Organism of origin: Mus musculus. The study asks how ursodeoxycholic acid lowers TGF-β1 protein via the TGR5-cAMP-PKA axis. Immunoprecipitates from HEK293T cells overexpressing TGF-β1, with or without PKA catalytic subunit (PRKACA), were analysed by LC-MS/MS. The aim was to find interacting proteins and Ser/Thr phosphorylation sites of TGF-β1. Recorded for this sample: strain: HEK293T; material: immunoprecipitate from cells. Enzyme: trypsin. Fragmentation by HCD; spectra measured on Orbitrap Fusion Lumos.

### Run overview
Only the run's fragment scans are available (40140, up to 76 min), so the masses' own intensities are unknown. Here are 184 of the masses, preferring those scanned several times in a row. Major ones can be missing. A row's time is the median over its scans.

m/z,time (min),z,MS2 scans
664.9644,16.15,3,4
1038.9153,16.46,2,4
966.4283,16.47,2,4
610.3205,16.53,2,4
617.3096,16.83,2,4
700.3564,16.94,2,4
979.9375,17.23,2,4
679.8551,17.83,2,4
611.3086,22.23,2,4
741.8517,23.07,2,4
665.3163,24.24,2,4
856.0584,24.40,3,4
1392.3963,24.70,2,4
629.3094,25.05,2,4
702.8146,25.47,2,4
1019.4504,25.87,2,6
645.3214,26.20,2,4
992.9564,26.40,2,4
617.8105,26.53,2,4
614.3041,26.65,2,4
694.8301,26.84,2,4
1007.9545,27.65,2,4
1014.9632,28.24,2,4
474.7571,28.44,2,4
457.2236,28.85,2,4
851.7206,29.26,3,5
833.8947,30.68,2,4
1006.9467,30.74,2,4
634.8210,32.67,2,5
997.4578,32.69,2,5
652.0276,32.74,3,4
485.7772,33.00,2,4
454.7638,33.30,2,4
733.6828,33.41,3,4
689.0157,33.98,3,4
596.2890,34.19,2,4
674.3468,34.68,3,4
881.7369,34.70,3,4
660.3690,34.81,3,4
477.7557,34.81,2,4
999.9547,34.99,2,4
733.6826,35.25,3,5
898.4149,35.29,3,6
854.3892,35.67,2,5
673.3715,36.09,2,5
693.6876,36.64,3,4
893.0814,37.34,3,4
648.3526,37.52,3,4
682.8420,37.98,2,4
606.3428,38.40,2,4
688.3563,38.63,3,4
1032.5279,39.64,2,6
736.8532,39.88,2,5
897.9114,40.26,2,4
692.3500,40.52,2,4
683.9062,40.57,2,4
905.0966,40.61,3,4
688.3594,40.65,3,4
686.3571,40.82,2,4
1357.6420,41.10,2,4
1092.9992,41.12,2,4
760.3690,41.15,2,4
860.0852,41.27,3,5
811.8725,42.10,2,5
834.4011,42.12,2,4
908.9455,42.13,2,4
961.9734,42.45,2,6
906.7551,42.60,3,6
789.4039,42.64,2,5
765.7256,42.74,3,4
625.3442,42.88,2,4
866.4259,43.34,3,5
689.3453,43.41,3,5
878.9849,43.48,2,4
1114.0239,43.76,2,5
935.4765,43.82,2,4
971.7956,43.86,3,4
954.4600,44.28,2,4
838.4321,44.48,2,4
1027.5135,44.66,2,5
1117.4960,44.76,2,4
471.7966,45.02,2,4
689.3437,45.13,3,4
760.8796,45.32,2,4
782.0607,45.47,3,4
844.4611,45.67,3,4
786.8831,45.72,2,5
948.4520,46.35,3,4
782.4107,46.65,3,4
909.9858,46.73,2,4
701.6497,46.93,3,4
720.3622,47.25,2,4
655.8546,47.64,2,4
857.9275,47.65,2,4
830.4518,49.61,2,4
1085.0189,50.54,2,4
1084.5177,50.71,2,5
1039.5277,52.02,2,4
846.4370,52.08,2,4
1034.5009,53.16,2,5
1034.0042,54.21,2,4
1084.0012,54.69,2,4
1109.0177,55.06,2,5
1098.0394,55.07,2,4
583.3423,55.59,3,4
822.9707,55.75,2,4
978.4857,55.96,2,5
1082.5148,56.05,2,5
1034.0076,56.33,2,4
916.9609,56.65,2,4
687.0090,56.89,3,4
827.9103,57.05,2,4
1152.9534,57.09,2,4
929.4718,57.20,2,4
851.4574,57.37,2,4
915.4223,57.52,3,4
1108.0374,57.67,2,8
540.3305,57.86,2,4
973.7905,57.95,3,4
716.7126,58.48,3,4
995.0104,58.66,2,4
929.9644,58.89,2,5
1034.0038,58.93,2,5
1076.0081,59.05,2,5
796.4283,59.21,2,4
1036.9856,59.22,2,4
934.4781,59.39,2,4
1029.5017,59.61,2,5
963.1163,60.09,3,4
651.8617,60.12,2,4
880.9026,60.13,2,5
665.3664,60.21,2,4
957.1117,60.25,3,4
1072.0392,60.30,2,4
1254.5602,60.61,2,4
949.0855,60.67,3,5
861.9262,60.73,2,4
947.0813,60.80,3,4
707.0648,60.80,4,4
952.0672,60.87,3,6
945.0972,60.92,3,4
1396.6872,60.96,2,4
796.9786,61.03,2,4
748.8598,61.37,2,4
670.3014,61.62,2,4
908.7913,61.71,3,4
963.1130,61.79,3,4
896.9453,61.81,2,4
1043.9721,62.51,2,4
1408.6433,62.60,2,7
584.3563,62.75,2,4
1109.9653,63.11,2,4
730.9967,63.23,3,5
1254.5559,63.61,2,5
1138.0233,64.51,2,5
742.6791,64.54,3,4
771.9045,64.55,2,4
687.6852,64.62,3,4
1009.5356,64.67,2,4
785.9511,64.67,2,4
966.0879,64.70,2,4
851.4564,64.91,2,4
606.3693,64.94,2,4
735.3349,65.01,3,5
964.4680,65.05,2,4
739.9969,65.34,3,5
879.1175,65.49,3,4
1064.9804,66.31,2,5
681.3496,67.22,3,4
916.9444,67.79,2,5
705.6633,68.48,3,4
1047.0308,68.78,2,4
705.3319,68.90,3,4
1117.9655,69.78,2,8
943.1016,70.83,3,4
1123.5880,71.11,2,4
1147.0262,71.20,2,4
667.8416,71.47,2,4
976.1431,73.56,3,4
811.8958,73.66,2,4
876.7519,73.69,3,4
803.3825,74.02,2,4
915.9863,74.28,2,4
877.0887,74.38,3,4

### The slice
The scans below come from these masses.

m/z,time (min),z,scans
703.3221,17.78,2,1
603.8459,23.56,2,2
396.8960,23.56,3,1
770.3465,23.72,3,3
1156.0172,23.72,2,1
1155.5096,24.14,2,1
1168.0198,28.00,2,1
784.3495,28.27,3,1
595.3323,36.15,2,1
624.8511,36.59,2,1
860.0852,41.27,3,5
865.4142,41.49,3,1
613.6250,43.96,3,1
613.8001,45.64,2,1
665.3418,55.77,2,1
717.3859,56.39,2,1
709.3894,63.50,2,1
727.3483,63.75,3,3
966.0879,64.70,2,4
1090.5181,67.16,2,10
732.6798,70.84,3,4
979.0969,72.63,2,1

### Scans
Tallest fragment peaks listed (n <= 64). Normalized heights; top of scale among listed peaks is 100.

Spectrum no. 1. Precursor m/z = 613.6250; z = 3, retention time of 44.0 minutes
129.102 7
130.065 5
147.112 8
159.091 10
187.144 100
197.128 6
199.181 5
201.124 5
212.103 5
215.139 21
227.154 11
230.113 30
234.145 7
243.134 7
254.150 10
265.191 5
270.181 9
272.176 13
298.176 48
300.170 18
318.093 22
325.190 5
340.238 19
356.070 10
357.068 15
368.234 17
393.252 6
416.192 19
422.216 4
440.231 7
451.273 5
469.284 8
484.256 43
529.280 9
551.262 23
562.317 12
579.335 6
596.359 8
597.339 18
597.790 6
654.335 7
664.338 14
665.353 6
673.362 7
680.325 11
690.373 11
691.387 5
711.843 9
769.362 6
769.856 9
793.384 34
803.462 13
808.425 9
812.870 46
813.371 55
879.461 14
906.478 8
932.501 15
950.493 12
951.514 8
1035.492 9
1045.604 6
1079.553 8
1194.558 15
Leading candidate: TLSDDLDEAAKEFQEK
Estimated probability: 0.99
Ion assignments: y1-H2O = 129.102 | y1 = 147.112 | a2 = 187.144 | b2-H2O = 197.128 | b2 = 215.139 | int SDD = 318.093 | y7^2 = 440.231 | y10^2 = 597.790 | y11^2 = 654.335 | y5 = 680.325 | y12^2 = 711.843 | y13^2 = 769.362 | y6 = 808.425 | y14^2 = 812.870 | y14^2 iso1 = 813.371 | y7 = 879.461 | y8-H2O = 932.501 | y8 = 950.493 | y9 = 1079.553 | y10 = 1194.558

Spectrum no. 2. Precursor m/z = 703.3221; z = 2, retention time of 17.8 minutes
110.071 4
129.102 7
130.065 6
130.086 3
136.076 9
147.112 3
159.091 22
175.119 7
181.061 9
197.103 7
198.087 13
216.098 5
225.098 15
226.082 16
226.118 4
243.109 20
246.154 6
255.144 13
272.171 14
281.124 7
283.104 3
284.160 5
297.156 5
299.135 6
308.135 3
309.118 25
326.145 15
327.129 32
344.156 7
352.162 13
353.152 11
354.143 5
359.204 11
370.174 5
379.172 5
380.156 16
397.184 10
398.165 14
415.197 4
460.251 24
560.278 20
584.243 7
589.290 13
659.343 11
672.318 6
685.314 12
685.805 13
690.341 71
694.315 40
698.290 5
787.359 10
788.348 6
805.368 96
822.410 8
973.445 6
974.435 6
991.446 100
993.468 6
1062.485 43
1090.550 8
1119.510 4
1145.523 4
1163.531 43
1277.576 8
Leading candidate: QNTAWDTETSPR
Estimated probability: 0.99
Ion assignments: Imm-W = 159.091 | y1 = 175.119 | int NT-H2O = 198.087 | int NT = 216.098 | b2-H2O = 225.098 | b2-NH3 = 226.082 | b2 = 243.109 | y2-NH3 = 255.144 | y2 = 272.171 | b3-H2O = 326.145 | b3-NH3 = 327.129 | b3 = 344.156 | y3 = 359.204 | b4-H2O = 397.184 | b4-NH3 = 398.165 | b4 = 415.197 | y4 = 460.251 | b5-NH3 = 584.243 | y5 = 589.290 | y6 = 690.341 | p-H2O^2 = 694.315 | b6-H2O = 698.290 | y7-H2O = 787.359 | y7-NH3 = 788.348 | y7 = 805.368 | y8-H2O = 973.445 | y8 = 991.446 | y9 = 1062.485 | y10-H2O = 1145.523 | y10 = 1163.531 | y11 = 1277.576

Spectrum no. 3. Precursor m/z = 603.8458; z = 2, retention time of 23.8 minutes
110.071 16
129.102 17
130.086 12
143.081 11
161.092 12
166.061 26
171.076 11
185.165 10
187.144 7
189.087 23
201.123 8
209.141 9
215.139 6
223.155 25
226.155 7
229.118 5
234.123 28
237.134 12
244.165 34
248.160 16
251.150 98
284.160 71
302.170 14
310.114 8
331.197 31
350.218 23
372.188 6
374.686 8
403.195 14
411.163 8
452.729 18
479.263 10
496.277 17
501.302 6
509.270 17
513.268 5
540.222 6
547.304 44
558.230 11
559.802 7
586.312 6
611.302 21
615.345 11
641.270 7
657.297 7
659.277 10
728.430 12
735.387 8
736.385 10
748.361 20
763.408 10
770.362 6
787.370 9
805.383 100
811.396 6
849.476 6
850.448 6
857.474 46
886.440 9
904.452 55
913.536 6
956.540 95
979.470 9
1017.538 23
Leading candidate: LHVEINGISPK
Estimated probability: 0.99
Ion assignments: Imm-H = 110.071 | y1-H2O = 129.102 | y1-NH3 = 130.086 | a2 = 223.155 | y2-H2O = 226.155 | y2 = 244.165 | b2 = 251.150 | y3 = 331.197 | b3 = 350.218 | int NGIS = 372.188 | b4 = 479.263 | y5 = 501.302 | y10^2 = 547.304 | y6 = 615.345 | y7 = 728.430 | b7 = 763.408 | y8 = 857.474 | y9 = 956.540
Apparently also in the isolation window: STLVGHDTFTK (2+, m/z 603.31): b2 = 189.087 | y2 = 248.160 | b3 = 302.170 | y4 = 496.277 | y5 = 611.302 | y6 = 748.361 | y7 = 805.383 | b8 = 811.396 | y8 = 904.452 | y9 = 1017.538

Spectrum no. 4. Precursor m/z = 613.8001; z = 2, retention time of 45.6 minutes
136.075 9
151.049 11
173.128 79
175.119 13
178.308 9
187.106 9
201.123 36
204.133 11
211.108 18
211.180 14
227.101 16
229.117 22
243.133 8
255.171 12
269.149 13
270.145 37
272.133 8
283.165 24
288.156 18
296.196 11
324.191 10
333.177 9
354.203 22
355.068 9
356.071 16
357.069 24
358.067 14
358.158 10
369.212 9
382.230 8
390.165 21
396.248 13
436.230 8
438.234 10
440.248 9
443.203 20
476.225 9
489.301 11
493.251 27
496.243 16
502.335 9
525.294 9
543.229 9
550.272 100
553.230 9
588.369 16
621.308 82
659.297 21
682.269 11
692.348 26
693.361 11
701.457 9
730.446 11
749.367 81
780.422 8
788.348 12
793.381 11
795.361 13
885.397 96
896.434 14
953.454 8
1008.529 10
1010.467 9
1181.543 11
Leading candidate: (ac)-VSIPEYYEGK
Estimated probability: 0.99
Ion assignments: Imm-Y = 136.075 | y2-NH3 = 187.106 | a2 = 201.123 | y2 = 204.133 | b2-H2O = 211.108 | b2 = 229.117 | b3-H2O = 324.191 | y3 = 333.177 | int PEY = 390.165 | y7^2 = 443.203 | y4 = 496.243 | int PEYY = 553.230 | y5 = 659.297 | int PEYYE = 682.269 | y6 = 788.348 | y7 = 885.397

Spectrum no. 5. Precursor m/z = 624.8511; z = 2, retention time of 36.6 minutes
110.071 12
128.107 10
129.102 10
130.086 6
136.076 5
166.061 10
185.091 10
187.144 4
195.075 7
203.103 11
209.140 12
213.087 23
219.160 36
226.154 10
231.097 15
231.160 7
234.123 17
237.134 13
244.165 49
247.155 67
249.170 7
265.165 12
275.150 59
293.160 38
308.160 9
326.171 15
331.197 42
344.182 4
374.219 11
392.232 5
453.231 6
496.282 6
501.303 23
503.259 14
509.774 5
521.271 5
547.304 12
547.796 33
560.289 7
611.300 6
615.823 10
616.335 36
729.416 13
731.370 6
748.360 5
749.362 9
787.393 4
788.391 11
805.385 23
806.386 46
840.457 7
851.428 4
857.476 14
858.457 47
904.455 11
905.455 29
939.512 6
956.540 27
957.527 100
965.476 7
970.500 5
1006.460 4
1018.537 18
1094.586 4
Compared with scan 3, this peptide measures about 42.01 Da heavier. Recurring here: that scan's y2, y3, y5, y8, y9 and y10^2. Moved by the same mass: that scan's b2 to 293.160, b3 to 392.232, b4 to 521.271.
Leading candidate: (ac)-LHVEINGISPK
Estimated probability: 0.75
Close rivals: none of these (0.25)
Ion assignments: Imm-H = 110.071 | a1 = 128.107 | y1-H2O = 129.102 | y1-NH3 = 130.086 | y2-H2O = 226.154 | y2 = 244.165 | a2 = 265.165 | b2-H2O = 275.150 | b2 = 293.160 | y3 = 331.197 | b3-H2O = 374.219 | b3 = 392.232 | y5 = 501.303 | b4-H2O = 503.259 | b4 = 521.271 | y10^2 = 547.304 | p-NH3^2 = 616.335 | b6-NH3 = 731.370 | b7-NH3 = 788.391 | y8 = 857.476 | y9-NH3 = 939.512 | y9 = 956.540

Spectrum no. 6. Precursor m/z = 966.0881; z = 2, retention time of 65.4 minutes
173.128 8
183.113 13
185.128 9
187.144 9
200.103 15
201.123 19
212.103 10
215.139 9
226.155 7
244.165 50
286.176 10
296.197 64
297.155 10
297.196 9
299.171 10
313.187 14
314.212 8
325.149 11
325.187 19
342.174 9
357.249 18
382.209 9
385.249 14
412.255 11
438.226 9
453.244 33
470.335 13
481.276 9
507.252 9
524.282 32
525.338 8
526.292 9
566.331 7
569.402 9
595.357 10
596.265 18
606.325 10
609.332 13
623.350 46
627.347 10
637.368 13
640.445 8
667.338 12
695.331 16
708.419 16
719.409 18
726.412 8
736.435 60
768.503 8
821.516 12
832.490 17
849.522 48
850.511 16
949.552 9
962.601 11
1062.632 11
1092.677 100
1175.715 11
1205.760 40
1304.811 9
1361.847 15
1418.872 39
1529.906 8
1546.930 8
Leading candidate: VTIAQGGVLPNIQAVLLPK
Estimated probability: 0.99
Ion assignments: a2 = 173.128 | b2-H2O = 183.113 | int IA = 185.128 | int TI-CO = 187.144 | int AQ = 200.103 | b2 = 201.123 | int PN = 212.103 | int TI = 215.139 | y2-H2O = 226.155 | y2 = 244.165 | int TIA = 286.176 | b3-H2O = 296.197 | int QAV = 299.171 | int IAQ = 313.187 | int LPN = 325.187 | y3 = 357.249 | b4 = 385.249 | int IQAV = 412.255 | int PNIQ = 453.244 | y4 = 470.335 | int PNIQA = 524.282 | y5 = 569.402 | b7-H2O = 609.332 | int PNIQAV = 623.350 | b7 = 627.347 | y6 = 640.445 | b8 = 726.412 | y7 = 768.503 | y10 = 1092.677 | y11 = 1205.760 | y13 = 1361.847 | y14 = 1418.872 | y15-NH3 = 1529.906 | y15 = 1546.930

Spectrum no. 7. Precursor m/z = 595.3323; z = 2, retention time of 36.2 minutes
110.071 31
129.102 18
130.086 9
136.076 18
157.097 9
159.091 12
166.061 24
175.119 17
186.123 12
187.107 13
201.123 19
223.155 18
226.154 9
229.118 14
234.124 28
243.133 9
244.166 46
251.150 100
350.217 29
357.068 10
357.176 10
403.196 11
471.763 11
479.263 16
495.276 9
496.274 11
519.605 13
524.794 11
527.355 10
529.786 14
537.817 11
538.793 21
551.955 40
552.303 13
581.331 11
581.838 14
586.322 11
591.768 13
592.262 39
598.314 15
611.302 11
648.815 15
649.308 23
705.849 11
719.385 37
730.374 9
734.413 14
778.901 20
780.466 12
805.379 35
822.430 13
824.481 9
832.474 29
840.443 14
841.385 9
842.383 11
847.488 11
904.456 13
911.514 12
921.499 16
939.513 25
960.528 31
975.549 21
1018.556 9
Compared with scan 3, this peptide measures about 17.03 Da lighter. The peaks in common include that scan's b2, b3, b4 and y2. Moved by the same mass, divided by the ion's charge: scan 3's y6 to 598.314, y8 to 840.443, y9 to 939.513, y10^2 to 538.793.
Leading candidate: LHVEIN(-nh3)GISPK
Estimated probability: 0.70
Close rivals: none of these (0.30)
Ion assignments: Imm-H = 110.071 | y1-H2O = 129.102 | y1-NH3 = 130.086 | a2 = 223.155 | y2-H2O = 226.154 | y2 = 244.166 | b2 = 251.150 | b3 = 350.217 | b4 = 479.263 | y10-H2O^2 = 529.786 | y10^2 = 538.793 | p-H2O^2 = 586.322 | y6 = 598.314 | y8-H2O = 822.430 | y8 = 840.443 | y9-H2O = 921.499 | y9 = 939.513

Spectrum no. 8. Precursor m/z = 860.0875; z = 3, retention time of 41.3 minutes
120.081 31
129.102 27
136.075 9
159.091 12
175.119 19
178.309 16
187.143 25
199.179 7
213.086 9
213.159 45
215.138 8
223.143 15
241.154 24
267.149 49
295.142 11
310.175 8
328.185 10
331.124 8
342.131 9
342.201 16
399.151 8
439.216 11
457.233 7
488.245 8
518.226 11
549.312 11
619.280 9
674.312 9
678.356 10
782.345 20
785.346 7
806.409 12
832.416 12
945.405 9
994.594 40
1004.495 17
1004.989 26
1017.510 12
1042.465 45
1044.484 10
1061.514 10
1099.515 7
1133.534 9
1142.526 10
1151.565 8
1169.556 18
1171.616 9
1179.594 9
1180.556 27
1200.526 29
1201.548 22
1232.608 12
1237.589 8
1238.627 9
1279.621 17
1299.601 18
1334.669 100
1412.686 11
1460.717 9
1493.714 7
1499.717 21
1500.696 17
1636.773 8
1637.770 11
Leading candidate: (+26)-ITSENPDEGFKPSSGTVQELNFR
Estimated probability: 0.35
Close rivals: none of these (0.65)
Ion assignments: Imm-F = 120.081 | y1 = 175.119 | a2 = 213.159 | b2-H2O = 223.143 | b2 = 241.154 | b3-H2O = 310.175 | b3 = 328.185 | int SEN = 331.124 | int PDE = 342.131 | int PDEG = 399.151 | b4-H2O = 439.216 | b4 = 457.233 | y4 = 549.312 | int PDEGFK = 674.312 | y5 = 678.356 | y6 = 806.409 | y18^2 = 1004.495 | y18^2 iso1 = 1004.989 | y19^2 = 1061.514 | y21^2 = 1169.556 | y12 = 1334.669

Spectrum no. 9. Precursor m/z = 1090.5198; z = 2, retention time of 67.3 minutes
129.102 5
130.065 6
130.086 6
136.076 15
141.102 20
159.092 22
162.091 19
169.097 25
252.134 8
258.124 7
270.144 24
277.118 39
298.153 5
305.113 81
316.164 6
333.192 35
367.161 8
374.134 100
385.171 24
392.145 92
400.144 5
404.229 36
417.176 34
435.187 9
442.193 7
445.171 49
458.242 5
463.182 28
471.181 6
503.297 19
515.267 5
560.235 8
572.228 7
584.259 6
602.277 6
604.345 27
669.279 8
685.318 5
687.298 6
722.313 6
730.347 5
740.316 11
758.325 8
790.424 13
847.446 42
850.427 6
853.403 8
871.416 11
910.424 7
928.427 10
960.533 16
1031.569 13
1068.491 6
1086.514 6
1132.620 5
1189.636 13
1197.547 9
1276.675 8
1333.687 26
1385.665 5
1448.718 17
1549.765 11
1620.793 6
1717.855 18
Leading candidate: (+26)-YDSAPATDGSGTALGWTVAWK
Estimated probability: 0.90
Ion assignments: y1-H2O = 129.102 | y1-NH3 = 130.086 | Imm-Y = 136.076 | int AP-CO = 141.102 | Imm-W = 159.092 | a1 = 162.091 | int AP = 169.097 | int PAT-H2O = 252.134 | int AW = 258.124 | int PAT = 270.144 | a2 = 277.118 | b2 = 305.113 | y2-NH3 = 316.164 | y2 = 333.192 | b3-H2O = 374.134 | int PATD = 385.171 | b3 = 392.145 | y3 = 404.229 | a4 = 435.187 | int PATDG = 442.193 | b4-H2O = 445.171 | int LGWT = 458.242 | b4 = 463.182 | y4 = 503.297 | b5 = 560.235 | y5 = 604.345 | y6 = 790.424 | y7 = 847.446 | y17-H2O^2 = 850.427 | y8 = 960.533 | y9 = 1031.569 | y10 = 1132.620 | y11 = 1189.636 | y12 = 1276.675 | y13 = 1333.687 | y14 = 1448.718 | y15 = 1549.765 | y16 = 1620.793 | y17 = 1717.855

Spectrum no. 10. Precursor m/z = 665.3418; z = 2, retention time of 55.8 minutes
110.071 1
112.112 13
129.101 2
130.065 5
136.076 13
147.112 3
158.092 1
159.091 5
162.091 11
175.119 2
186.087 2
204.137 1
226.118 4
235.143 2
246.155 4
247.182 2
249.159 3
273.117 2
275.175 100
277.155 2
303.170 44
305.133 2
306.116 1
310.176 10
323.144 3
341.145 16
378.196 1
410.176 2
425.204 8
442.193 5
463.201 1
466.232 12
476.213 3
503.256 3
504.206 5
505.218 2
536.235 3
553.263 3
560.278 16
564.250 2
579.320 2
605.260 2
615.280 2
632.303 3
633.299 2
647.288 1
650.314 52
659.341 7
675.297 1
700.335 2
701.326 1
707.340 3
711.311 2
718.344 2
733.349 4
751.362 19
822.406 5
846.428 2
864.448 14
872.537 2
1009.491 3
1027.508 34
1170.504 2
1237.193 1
Leading candidate: (+26)-YLYLTPQDYK
Estimated probability: 0.85
Close rivals: none of these (0.15)
Ion assignments: y1-H2O = 129.101 | Imm-Y = 136.076 | y1 = 147.112 | a1 = 162.091 | int PQ = 226.118 | int LY-CO = 249.159 | a2 = 275.175 | int LY = 277.155 | b2 = 303.170 | y2 = 310.176 | int PQD = 341.145 | y3 = 425.204 | int TPQD = 442.193 | b3 = 466.232 | int PQDY = 504.206 | y4-NH3 = 536.235 | y4 = 553.263 | b4 = 579.320 | y5-H2O = 632.303 | y5 = 650.314 | y6-H2O = 733.349 | y6 = 751.362 | y7-H2O = 846.428 | y7 = 864.448 | y8-H2O = 1009.491 | y8 = 1027.508

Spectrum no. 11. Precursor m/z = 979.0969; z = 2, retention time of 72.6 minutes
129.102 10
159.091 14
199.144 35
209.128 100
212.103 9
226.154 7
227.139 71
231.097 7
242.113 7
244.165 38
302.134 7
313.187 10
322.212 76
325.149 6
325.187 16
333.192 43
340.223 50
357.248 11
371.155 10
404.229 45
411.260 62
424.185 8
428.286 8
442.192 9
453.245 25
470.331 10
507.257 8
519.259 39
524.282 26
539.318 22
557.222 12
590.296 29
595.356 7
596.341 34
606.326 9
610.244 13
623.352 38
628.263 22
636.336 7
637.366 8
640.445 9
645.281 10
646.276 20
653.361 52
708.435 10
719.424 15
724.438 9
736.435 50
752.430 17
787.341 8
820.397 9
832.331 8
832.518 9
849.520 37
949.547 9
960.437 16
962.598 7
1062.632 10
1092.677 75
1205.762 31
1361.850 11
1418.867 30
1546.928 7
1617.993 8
Compared with scan 6, the neutral mass is about 26.02 Da heavier. Shared peaks include that scan's y3, y4, y6, y10, y11, y13, y14 and y15. Moved by the same mass: that scan's b2 to 227.139, b4 to 411.260, b7 to 653.361, b8 to 752.430.
Leading candidate: (+26)-VTIAQGGVLPNIQAVLLPK
Estimated probability: 0.90
Ion assignments: y1-H2O = 129.102 | a2 = 199.144 | b2-H2O = 209.128 | int PN = 212.103 | y2-H2O = 226.154 | b2 = 227.139 | y2 = 244.165 | int IAQ = 313.187 | b3-H2O = 322.212 | int LPN = 325.187 | b3 = 340.223 | y3 = 357.248 | b4 = 411.260 | int PNIQ = 453.245 | y4 = 470.331 | int PNIQA = 524.282 | b5 = 539.318 | b6 = 596.341 | int PNIQAV = 623.352 | b7-NH3 = 636.336 | y6 = 640.445 | b7 = 653.361 | a8 = 724.438 | b8 = 752.430 | y10 = 1092.677 | y11 = 1205.762 | y13 = 1361.850 | y14 = 1418.867 | y15 = 1546.928

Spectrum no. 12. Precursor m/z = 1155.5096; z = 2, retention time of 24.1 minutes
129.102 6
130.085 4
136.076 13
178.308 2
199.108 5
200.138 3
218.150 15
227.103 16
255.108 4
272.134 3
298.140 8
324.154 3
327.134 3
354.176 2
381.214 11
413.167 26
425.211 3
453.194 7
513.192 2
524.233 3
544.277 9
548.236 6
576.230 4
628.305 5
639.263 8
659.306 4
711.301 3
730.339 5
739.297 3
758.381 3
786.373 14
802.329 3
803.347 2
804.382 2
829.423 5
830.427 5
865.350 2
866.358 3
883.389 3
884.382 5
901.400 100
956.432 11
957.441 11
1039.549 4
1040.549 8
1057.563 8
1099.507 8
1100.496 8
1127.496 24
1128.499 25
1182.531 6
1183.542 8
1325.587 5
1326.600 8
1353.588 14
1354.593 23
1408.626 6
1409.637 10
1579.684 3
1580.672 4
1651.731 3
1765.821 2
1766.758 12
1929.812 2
Leading candidate: DRVAGESADPEPEPEADYYAK at M+1
Estimated probability: 0.99
Ion assignments: y1-H2O = 129.102 | y1-NH3 = 130.085 | Imm-Y = 136.076 | int PE-CO = 199.108 | y2-H2O = 200.138 | y2 = 218.150 | int PE = 227.103 | b2-NH3 = 255.108 | b2 = 272.134 | int PEA = 298.140 | int PEP = 324.154 | int YY = 327.134 | b3-NH3 = 354.176 | y3 = 381.214 | int ADPE = 413.167 | b4-NH3 = 425.211 | int PEPEA = 524.233 | y4 = 544.277 | int PEADY = 576.230 | b6 = 628.305 | int PEPEAD = 639.263 | y5 = 659.306 | y6 = 730.339 | int PEADYY = 739.297 | a8 = 758.381 | b8 = 786.373 | b9-NH3 = 884.382 | b9 = 901.400 | y8 = 956.432 | y8 iso1 = 957.441 | a11 = 1099.507 | b11 = 1127.496 | b11 iso1 = 1128.499 | y10 = 1182.531 | y10 iso1 = 1183.542 | b13 = 1353.588 | b13 iso1 = 1354.593 | y12 = 1408.626 | y12 iso1 = 1409.637 | b15 = 1579.684

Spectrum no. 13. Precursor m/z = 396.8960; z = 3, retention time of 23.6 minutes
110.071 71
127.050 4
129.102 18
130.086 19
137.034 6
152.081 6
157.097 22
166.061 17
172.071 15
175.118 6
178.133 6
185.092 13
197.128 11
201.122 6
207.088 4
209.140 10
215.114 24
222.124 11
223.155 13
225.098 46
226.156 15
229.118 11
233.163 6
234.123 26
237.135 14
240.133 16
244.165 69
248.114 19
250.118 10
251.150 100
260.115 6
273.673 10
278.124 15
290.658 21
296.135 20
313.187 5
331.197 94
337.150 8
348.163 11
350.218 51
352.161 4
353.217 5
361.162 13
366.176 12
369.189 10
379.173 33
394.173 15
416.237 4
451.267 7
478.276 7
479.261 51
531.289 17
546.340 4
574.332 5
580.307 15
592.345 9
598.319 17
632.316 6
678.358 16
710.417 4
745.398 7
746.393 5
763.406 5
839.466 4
Leading candidate: LHVEINGIS(-h2o)PK
Estimated probability: 0.50
Close rivals: none of these (0.50)
Ion assignments: Imm-H = 110.071 | y1-H2O = 129.102 | y1-NH3 = 130.086 | y3^2 = 157.097 | int NG = 172.071 | int VE-CO = 201.122 | int HV-CO = 209.140 | a2 = 223.155 | y2-H2O = 226.156 | int VE = 229.118 | int HV = 237.135 | b4^2 = 240.133 | y2 = 244.165 | b2 = 251.150 | y6-NH3^2 = 290.658 | y3 = 313.187 | int HVE-H2O = 348.163 | b3 = 350.218 | int HVE = 366.176 | a4 = 451.267 | b4 = 479.261 | b5-H2O = 574.332 | y6-NH3 = 580.307 | b5 = 592.345 | y7 = 710.417 | b7-H2O = 745.398 | b7 = 763.406 | y8 = 839.466

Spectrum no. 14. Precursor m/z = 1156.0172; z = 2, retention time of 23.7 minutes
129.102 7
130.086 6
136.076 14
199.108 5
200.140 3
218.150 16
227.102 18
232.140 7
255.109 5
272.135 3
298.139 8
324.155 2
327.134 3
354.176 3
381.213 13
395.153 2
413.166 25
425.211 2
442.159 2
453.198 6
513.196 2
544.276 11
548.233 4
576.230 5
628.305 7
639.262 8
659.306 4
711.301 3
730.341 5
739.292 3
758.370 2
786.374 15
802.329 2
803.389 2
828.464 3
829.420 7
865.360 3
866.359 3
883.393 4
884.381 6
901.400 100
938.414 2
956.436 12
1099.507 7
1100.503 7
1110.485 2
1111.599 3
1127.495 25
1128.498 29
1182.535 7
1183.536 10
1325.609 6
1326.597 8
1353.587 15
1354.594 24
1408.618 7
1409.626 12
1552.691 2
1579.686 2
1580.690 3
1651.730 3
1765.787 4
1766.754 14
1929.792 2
Leading candidate: DRVAGESADPEPEPEADYYAK at M+2
Estimated probability: 0.99
Ion assignments: y1-H2O = 129.102 | y1-NH3 = 130.086 | Imm-Y = 136.076 | int PE-CO = 199.108 | y2-H2O = 200.140 | y2 = 218.150 | int PE = 227.102 | b2-NH3 = 255.109 | b2 = 272.135 | int PEA = 298.139 | int PEP = 324.155 | int YY = 327.134 | b3-NH3 = 354.176 | y3 = 381.213 | int ADPE = 413.166 | b4-NH3 = 425.211 | int DYY = 442.159 | int PEPE = 453.198 | int ADYY = 513.196 | y4 = 544.276 | int PEADY = 576.230 | b6 = 628.305 | int PEPEAD = 639.262 | y5 = 659.306 | y6 = 730.341 | int PEADYY = 739.292 | b8 = 786.374 | b9-NH3 = 884.381 | b9 = 901.400 | y8 = 956.436 | a11 = 1099.507 | a11 iso1 = 1100.503 | b11 = 1127.495 | b11 iso1 = 1128.498 | y10 = 1182.535 | y10 iso1 = 1183.536 | b13 = 1353.587 | b13 iso1 = 1354.594 | y12 = 1408.618 | y12 iso1 = 1409.626 | b15 = 1579.686 | b15 iso1 = 1580.690

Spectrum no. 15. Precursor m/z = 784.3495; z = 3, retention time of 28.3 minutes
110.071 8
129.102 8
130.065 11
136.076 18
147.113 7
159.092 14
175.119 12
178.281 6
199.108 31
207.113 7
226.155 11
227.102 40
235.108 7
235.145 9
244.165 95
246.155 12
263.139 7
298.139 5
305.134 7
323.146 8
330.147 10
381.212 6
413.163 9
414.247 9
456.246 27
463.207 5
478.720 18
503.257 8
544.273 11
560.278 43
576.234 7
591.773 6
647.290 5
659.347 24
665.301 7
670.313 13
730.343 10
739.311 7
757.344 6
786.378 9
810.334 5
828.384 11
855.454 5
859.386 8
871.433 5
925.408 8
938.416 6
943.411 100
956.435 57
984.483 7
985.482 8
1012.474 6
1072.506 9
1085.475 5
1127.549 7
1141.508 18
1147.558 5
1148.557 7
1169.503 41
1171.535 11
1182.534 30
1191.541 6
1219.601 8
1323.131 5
Leading candidate: (ac)-DRVAGESADPEPEPEADYYAK
Estimated probability: 0.35
Close rivals: none of these (0.65)
Ion assignments: y1-H2O = 129.102 | Imm-Y = 136.076 | y1 = 147.113 | int PE-CO = 199.108 | b3^2 = 207.113 | int PE = 227.102 | int YA = 235.108 | int PEA = 298.139 | y3 = 381.212 | int ADPE = 413.163 | b9-H2O^2 = 463.207 | y8^2 = 478.720 | y4 = 544.273 | y10^2 = 591.773 | y11-H2O^2 = 647.290 | b6 = 670.313 | y6 = 730.343 | b7 = 757.344 | b8 = 828.384 | y7 = 859.386 | b9-H2O = 925.408 | y8-H2O = 938.416 | b9 = 943.411 | y8 = 956.435 | y9 = 1085.475 | a11 = 1141.508 | b11 = 1169.503 | y10 = 1182.534

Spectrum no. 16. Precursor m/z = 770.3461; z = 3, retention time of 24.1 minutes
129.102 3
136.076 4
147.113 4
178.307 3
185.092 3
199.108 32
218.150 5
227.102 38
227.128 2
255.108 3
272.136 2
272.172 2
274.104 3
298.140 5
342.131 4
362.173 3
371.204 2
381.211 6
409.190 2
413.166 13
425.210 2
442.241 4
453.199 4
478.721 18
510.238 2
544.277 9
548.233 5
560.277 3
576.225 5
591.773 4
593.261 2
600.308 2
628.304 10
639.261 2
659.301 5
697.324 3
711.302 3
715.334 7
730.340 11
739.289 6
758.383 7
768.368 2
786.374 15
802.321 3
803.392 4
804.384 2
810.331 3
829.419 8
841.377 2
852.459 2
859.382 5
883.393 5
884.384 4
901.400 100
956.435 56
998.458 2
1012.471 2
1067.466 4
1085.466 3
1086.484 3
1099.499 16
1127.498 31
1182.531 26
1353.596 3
Leading candidate: DRVAGESADPEPEPEADYYAK
Estimated probability: 0.99
Ion assignments: y1-H2O = 129.102 | Imm-Y = 136.076 | y1 = 147.113 | int PE-CO = 199.108 | y2 = 218.150 | int PE = 227.102 | b2-NH3 = 255.108 | b2 = 272.136 | int GES = 274.104 | int PEA = 298.140 | int DPE = 342.131 | b3 = 371.204 | y3 = 381.211 | int ADPE = 413.166 | b4-NH3 = 425.210 | b4 = 442.241 | int PEPE = 453.199 | y8^2 = 478.721 | y4 = 544.277 | y10^2 = 591.773 | a6 = 600.308 | b6 = 628.304 | int PEPEAD = 639.261 | y5 = 659.301 | b7-H2O = 697.324 | b7 = 715.334 | y6 = 730.340 | int PEADYY = 739.289 | a8 = 758.383 | b8-H2O = 768.368 | b8 = 786.374 | y7 = 859.382 | b9 = 901.400 | y8 = 956.435 | b10 = 998.458 | y9-H2O = 1067.466 | y9 = 1085.466 | a11 = 1099.499 | b11 = 1127.498 | y10 = 1182.531 | b13 = 1353.596

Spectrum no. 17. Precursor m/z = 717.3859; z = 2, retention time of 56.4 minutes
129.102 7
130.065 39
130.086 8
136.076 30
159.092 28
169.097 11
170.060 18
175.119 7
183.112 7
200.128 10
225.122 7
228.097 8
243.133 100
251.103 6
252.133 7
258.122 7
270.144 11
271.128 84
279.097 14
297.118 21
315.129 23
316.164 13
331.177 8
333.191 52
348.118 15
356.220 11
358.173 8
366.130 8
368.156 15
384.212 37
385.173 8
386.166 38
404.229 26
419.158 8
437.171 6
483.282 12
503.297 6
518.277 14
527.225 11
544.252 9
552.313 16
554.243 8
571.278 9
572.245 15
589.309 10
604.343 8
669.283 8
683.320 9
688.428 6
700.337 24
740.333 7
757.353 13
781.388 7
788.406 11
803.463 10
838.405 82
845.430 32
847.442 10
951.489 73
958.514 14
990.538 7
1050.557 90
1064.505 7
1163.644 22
Leading candidate: (ac)-DIIVIGNDITYR
Estimated probability: 0.80
Close rivals: none of these (0.20)
Ion assignments: Imm-Y = 136.076 | y1 = 175.119 | a2 = 243.133 | b2 = 271.128 | a3 = 356.220 | b3 = 384.212 | b4 = 483.282 | y4 = 552.313 | y6 = 781.388 | y7 = 838.405 | y8 = 951.489 | y9 = 1050.557 | y10 = 1163.644

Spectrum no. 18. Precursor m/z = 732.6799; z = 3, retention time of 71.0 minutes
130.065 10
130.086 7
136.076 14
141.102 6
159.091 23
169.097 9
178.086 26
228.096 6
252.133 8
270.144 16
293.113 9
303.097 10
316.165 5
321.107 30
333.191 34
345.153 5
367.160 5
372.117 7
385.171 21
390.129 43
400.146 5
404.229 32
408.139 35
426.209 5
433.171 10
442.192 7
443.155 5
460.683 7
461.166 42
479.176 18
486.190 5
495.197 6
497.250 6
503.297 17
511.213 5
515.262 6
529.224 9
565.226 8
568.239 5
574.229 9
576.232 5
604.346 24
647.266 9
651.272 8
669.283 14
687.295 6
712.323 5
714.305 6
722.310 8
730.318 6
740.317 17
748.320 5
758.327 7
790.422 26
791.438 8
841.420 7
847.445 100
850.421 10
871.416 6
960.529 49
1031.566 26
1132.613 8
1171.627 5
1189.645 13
Relative to scan 9, the neutral mass is about 15.99 Da heavier. Shared peaks include that scan's y4, y5, y6, y7, y8, y9, y10 and y11. Moved by the same mass: that scan's b2 to 321.107, b3 to 408.139, b4 to 479.176, b5 to 576.232.
Leading candidate: (ac)-YDSAPATDGSGTALGWTVAWK
Estimated probability: 0.90
Ion assignments: y1-NH3 = 130.086 | Imm-Y = 136.076 | int AP-CO = 141.102 | Imm-W = 159.091 | int AP = 169.097 | a1 = 178.086 | int PAT-H2O = 252.133 | int PAT = 270.144 | a2 = 293.113 | b2-H2O = 303.097 | y2-NH3 = 316.165 | b2 = 321.107 | y2 = 333.191 | int GWT = 345.153 | int PATD = 385.171 | b3-H2O = 390.129 | y3 = 404.229 | b3 = 408.139 | int PATDG = 442.192 | b4-H2O = 461.166 | b4 = 479.176 | y4 = 503.297 | int PATDGS = 529.224 | b5 = 576.232 | y5 = 604.346 | b6 = 647.266 | b7 = 748.320 | y6 = 790.422 | y7 = 847.445 | y17-H2O^2 = 850.421 | y8 = 960.529 | y9 = 1031.566 | y10 = 1132.613 | y11-H2O = 1171.627 | y11 = 1189.645

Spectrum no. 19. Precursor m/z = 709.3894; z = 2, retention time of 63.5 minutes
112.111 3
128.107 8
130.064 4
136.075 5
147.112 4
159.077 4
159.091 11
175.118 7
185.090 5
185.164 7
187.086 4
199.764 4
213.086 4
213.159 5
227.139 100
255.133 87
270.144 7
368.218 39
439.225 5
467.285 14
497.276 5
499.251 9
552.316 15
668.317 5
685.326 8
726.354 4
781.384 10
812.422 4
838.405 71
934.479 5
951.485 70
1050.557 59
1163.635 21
Leading candidate: (+26)-DIIVIGNDITYR
Estimated probability: 0.85
Close rivals: none of these (0.15)
Ion assignments: Imm-Y = 136.075 | y1 = 175.118 | int IV-CO = 185.164 | int IV = 213.159 | a2 = 227.139 | b2 = 255.133 | b3 = 368.218 | y3 = 439.225 | b4 = 467.285 | y4 = 552.316 | y6 = 781.384 | y7 = 838.405 | y8 = 951.485 | y9 = 1050.557 | y10 = 1163.635

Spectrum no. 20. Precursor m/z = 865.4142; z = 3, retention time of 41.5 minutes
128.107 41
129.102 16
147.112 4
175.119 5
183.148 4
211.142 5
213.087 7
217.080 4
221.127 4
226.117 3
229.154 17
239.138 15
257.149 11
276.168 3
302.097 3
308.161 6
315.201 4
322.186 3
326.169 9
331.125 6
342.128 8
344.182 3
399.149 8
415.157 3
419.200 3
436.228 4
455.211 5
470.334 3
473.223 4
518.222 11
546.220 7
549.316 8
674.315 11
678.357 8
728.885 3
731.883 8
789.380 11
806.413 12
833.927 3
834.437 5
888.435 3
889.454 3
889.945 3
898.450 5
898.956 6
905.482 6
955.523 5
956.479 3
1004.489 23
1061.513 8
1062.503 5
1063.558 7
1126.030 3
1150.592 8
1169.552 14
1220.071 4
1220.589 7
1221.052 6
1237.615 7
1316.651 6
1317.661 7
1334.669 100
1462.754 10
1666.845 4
Leading candidate: (ac)-ITSENPDEGFKPSSGTVQELNFR
Estimated probability: 0.85
Close rivals: none of these (0.15)
Ion assignments: a1 = 128.107 | y1 = 175.119 | int PD = 213.087 | int SE = 217.080 | a2 = 229.154 | b2-H2O = 239.138 | b2 = 257.149 | int FK = 276.168 | int DEG = 302.097 | y2 = 322.186 | b3-H2O = 326.169 | int SEN = 331.125 | int PDE = 342.128 | b3 = 344.182 | int PDEG = 399.149 | y3-NH3 = 419.200 | y3 = 436.228 | b4-H2O = 455.211 | b4 = 473.223 | int PDEGF = 546.220 | y4 = 549.316 | int PDEGFK = 674.315 | y5 = 678.357 | y13^2 = 731.883 | y6-NH3 = 789.380 | y6 = 806.413 | y15^2 = 833.927 | y16-H2O^2 = 889.454 | y16-NH3^2 = 889.945 | y16^2 = 898.450 | y16^2 iso1 = 898.956 | y7 = 905.482 | y18^2 = 1004.489 | y19^2 = 1061.513 | y9 = 1063.558 | y20^2 = 1126.030 | y10 = 1150.592 | y21^2 = 1169.552 | y22^2 = 1220.071 | y11-NH3 = 1220.589 | y11 = 1237.615 | y12-H2O = 1316.651 | y12-H2O iso1 = 1317.661 | y12 = 1334.669 | y13 = 1462.754 | y15 = 1666.845

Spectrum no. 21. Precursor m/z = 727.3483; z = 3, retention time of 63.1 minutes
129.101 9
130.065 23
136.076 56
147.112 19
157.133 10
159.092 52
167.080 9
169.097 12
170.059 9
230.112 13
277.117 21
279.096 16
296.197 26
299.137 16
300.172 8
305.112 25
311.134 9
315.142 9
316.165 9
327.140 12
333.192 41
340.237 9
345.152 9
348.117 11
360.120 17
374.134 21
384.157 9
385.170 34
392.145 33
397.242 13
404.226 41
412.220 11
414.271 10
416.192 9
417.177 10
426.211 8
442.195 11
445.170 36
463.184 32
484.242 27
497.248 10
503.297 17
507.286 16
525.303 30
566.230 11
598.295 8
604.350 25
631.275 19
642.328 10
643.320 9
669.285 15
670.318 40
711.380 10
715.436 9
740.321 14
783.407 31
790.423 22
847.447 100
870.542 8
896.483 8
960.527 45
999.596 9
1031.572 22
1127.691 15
Same neutral mass as scan 9, in a different charge state, but 4 min earlier. The peaks in common include scan 9's y2, y3, y4, y5, y6, y7, y8 and y9.
Leading candidate: (+26)-YDSAPATDGSGTALGWTVAWK
Estimated probability: 0.85
Close rivals: none of these (0.15)
Ion assignments: y1-H2O = 129.101 | Imm-Y = 136.076 | y1 = 147.112 | Imm-W = 159.092 | int AP = 169.097 | int GTA = 230.112 | a2 = 277.117 | b2 = 305.112 | y2-NH3 = 316.165 | y2 = 333.192 | b3-H2O = 374.134 | int PATD = 385.170 | b3 = 392.145 | y3 = 404.226 | int PATDG = 442.195 | b4-H2O = 445.170 | b4 = 463.184 | y4 = 503.297 | y9-H2O^2 = 507.286 | y5 = 604.350 | b6 = 631.275 | y6 = 790.423 | y7 = 847.447 | y8 = 960.527 | y9 = 1031.572

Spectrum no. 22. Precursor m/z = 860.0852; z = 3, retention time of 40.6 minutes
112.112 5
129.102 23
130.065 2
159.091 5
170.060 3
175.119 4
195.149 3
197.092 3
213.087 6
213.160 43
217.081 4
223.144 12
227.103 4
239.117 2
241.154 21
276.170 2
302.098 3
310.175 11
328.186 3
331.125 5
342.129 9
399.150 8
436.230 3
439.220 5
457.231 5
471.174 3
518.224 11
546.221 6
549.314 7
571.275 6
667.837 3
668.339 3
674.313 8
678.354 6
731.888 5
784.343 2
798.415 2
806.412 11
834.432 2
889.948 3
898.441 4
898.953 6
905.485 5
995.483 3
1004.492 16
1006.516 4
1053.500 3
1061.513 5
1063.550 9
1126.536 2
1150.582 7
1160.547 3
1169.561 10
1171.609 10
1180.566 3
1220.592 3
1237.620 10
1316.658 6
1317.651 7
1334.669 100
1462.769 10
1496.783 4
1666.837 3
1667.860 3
Relative to scan 20, this peptide measures about 15.99 Da lighter. Recurring here: scan 20's y12, y13, y13^2, y15, y16^2, y18^2, y19^2 and y21^2. Shifted by that mass: scan 20's b3 to 328.186, b4 to 457.231.
Leading candidate: (+26)-ITSENPDEGFKPSSGTVQELNFR
Estimated probability: 0.85
Close rivals: none of these (0.15)
Ion assignments: a1 = 112.112 | y1 = 175.119 | int PD = 213.087 | a2 = 213.160 | int SE = 217.081 | b2-H2O = 223.144 | b2 = 241.154 | int FK = 276.170 | int DEG = 302.098 | b3-H2O = 310.175 | b3 = 328.186 | int SEN = 331.125 | int PDE = 342.129 | int PDEG = 399.150 | y3 = 436.230 | b4-H2O = 439.220 | b4 = 457.231 | int PDEGF = 546.221 | y4 = 549.314 | b5 = 571.275 | y12^2 = 667.837 | y12^2 iso1 = 668.339 | int PDEGFK = 674.313 | y5 = 678.354 | y13^2 = 731.888 | y6 = 806.412 | y16-NH3^2 = 889.948 | y16^2 = 898.441 | y7 = 905.485 | y18-H2O^2 = 995.483 | y18^2 = 1004.492 | y8 = 1006.516 | y19^2 = 1061.513 | y9 = 1063.550 | y10 = 1150.582 | y21-H2O^2 = 1160.547 | y21^2 = 1169.561 | y11-NH3 = 1220.592 | y11 = 1237.620 | y12-H2O = 1316.658 | y12-NH3 = 1317.651 | y12 = 1334.669 | y13 = 1462.769 | y15 = 1666.837

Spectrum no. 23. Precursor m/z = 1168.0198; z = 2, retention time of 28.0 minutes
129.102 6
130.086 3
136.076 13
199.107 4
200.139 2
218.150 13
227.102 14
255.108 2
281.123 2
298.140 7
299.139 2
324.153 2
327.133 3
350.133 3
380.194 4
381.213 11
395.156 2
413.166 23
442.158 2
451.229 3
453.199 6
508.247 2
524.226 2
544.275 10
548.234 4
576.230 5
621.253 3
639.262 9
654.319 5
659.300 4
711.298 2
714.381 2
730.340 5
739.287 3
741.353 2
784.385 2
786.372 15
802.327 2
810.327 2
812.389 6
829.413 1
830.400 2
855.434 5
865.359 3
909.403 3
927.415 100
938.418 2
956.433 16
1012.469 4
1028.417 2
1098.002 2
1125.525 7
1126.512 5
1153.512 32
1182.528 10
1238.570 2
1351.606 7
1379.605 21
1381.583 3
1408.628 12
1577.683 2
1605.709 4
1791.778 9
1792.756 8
Compared with scan 16, this peptide measures about 26.01 Da heavier. Shared peaks include that scan's y2, y3, y4, y5, y6, y8 and y10. Moved by the same mass: that scan's b6 to 654.319, b7 to 741.353, b8 to 812.389, b9 to 927.415, b11 to 1153.512.
Leading candidate: (+26)-DRVAGESADPEPEPEADYYAK
Estimated probability: 0.85
Close rivals: none of these (0.15)
Ion assignments: y1-H2O = 129.102 | y1-NH3 = 130.086 | Imm-Y = 136.076 | int PE-CO = 199.107 | y2-H2O = 200.139 | y2 = 218.150 | int PE = 227.102 | b2-NH3 = 281.123 | int PEA = 298.140 | int YY-CO = 299.139 | int PEP = 324.153 | int YY = 327.133 | int ADY = 350.133 | b3-NH3 = 380.194 | y3 = 381.213 | int ADPE = 413.166 | int DYY = 442.158 | b4-NH3 = 451.229 | int PEPE = 453.199 | b5-NH3 = 508.247 | y4 = 544.275 | int PEADY = 576.230 | int PEPEAD = 639.262 | b6 = 654.319 | y5 = 659.300 | y6 = 730.340 | b7 = 741.353 | b8 = 812.389 | b9-H2O = 909.403 | b9 = 927.415 | y8-H2O = 938.418 | y8 = 956.433 | b11 = 1153.512 | y10 = 1182.528 | a13 = 1351.606 | b13 = 1379.605 | y12 = 1408.628 | b15 = 1605.709 | b17 = 1791.778 | y16-H2O = 1792.756

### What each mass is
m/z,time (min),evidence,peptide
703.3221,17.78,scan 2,QNTAWDTETSPR
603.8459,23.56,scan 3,LHVEINGISPK
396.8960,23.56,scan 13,LHVEINGIS(-h2o)PK (only a guess)
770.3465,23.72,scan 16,DRVAGESADPEPEPEADYYAK
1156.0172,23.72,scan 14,DRVAGESADPEPEPEADYYAK at M+2
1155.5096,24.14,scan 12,DRVAGESADPEPEPEADYYAK at M+1
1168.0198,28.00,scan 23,(+26)-DRVAGESADPEPEPEADYYAK
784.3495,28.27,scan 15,(ac)-DRVAGESADPEPEPEADYYAK (only a guess)
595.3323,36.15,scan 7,LHVEIN(-nh3)GISPK (uncertain)
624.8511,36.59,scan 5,(ac)-LHVEINGISPK (uncertain)
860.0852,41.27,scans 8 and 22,(+26)-ITSENPDEGFKPSSGTVQELNFR
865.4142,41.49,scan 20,(ac)-ITSENPDEGFKPSSGTVQELNFR
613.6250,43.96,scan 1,TLSDDLDEAAKEFQEK
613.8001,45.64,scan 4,(ac)-VSIPEYYEGK
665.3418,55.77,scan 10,(+26)-YLYLTPQDYK
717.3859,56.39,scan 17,(ac)-DIIVIGNDITYR (uncertain)
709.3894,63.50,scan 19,(+26)-DIIVIGNDITYR
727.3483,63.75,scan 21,(+26)-YDSAPATDGSGTALGWTVAWK
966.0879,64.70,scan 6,VTIAQGGVLPNIQAVLLPK
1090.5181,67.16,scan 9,(+26)-YDSAPATDGSGTALGWTVAWK
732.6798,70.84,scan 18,(ac)-YDSAPATDGSGTALGWTVAWK
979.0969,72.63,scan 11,(+26)-VTIAQGGVLPNIQAVLLPK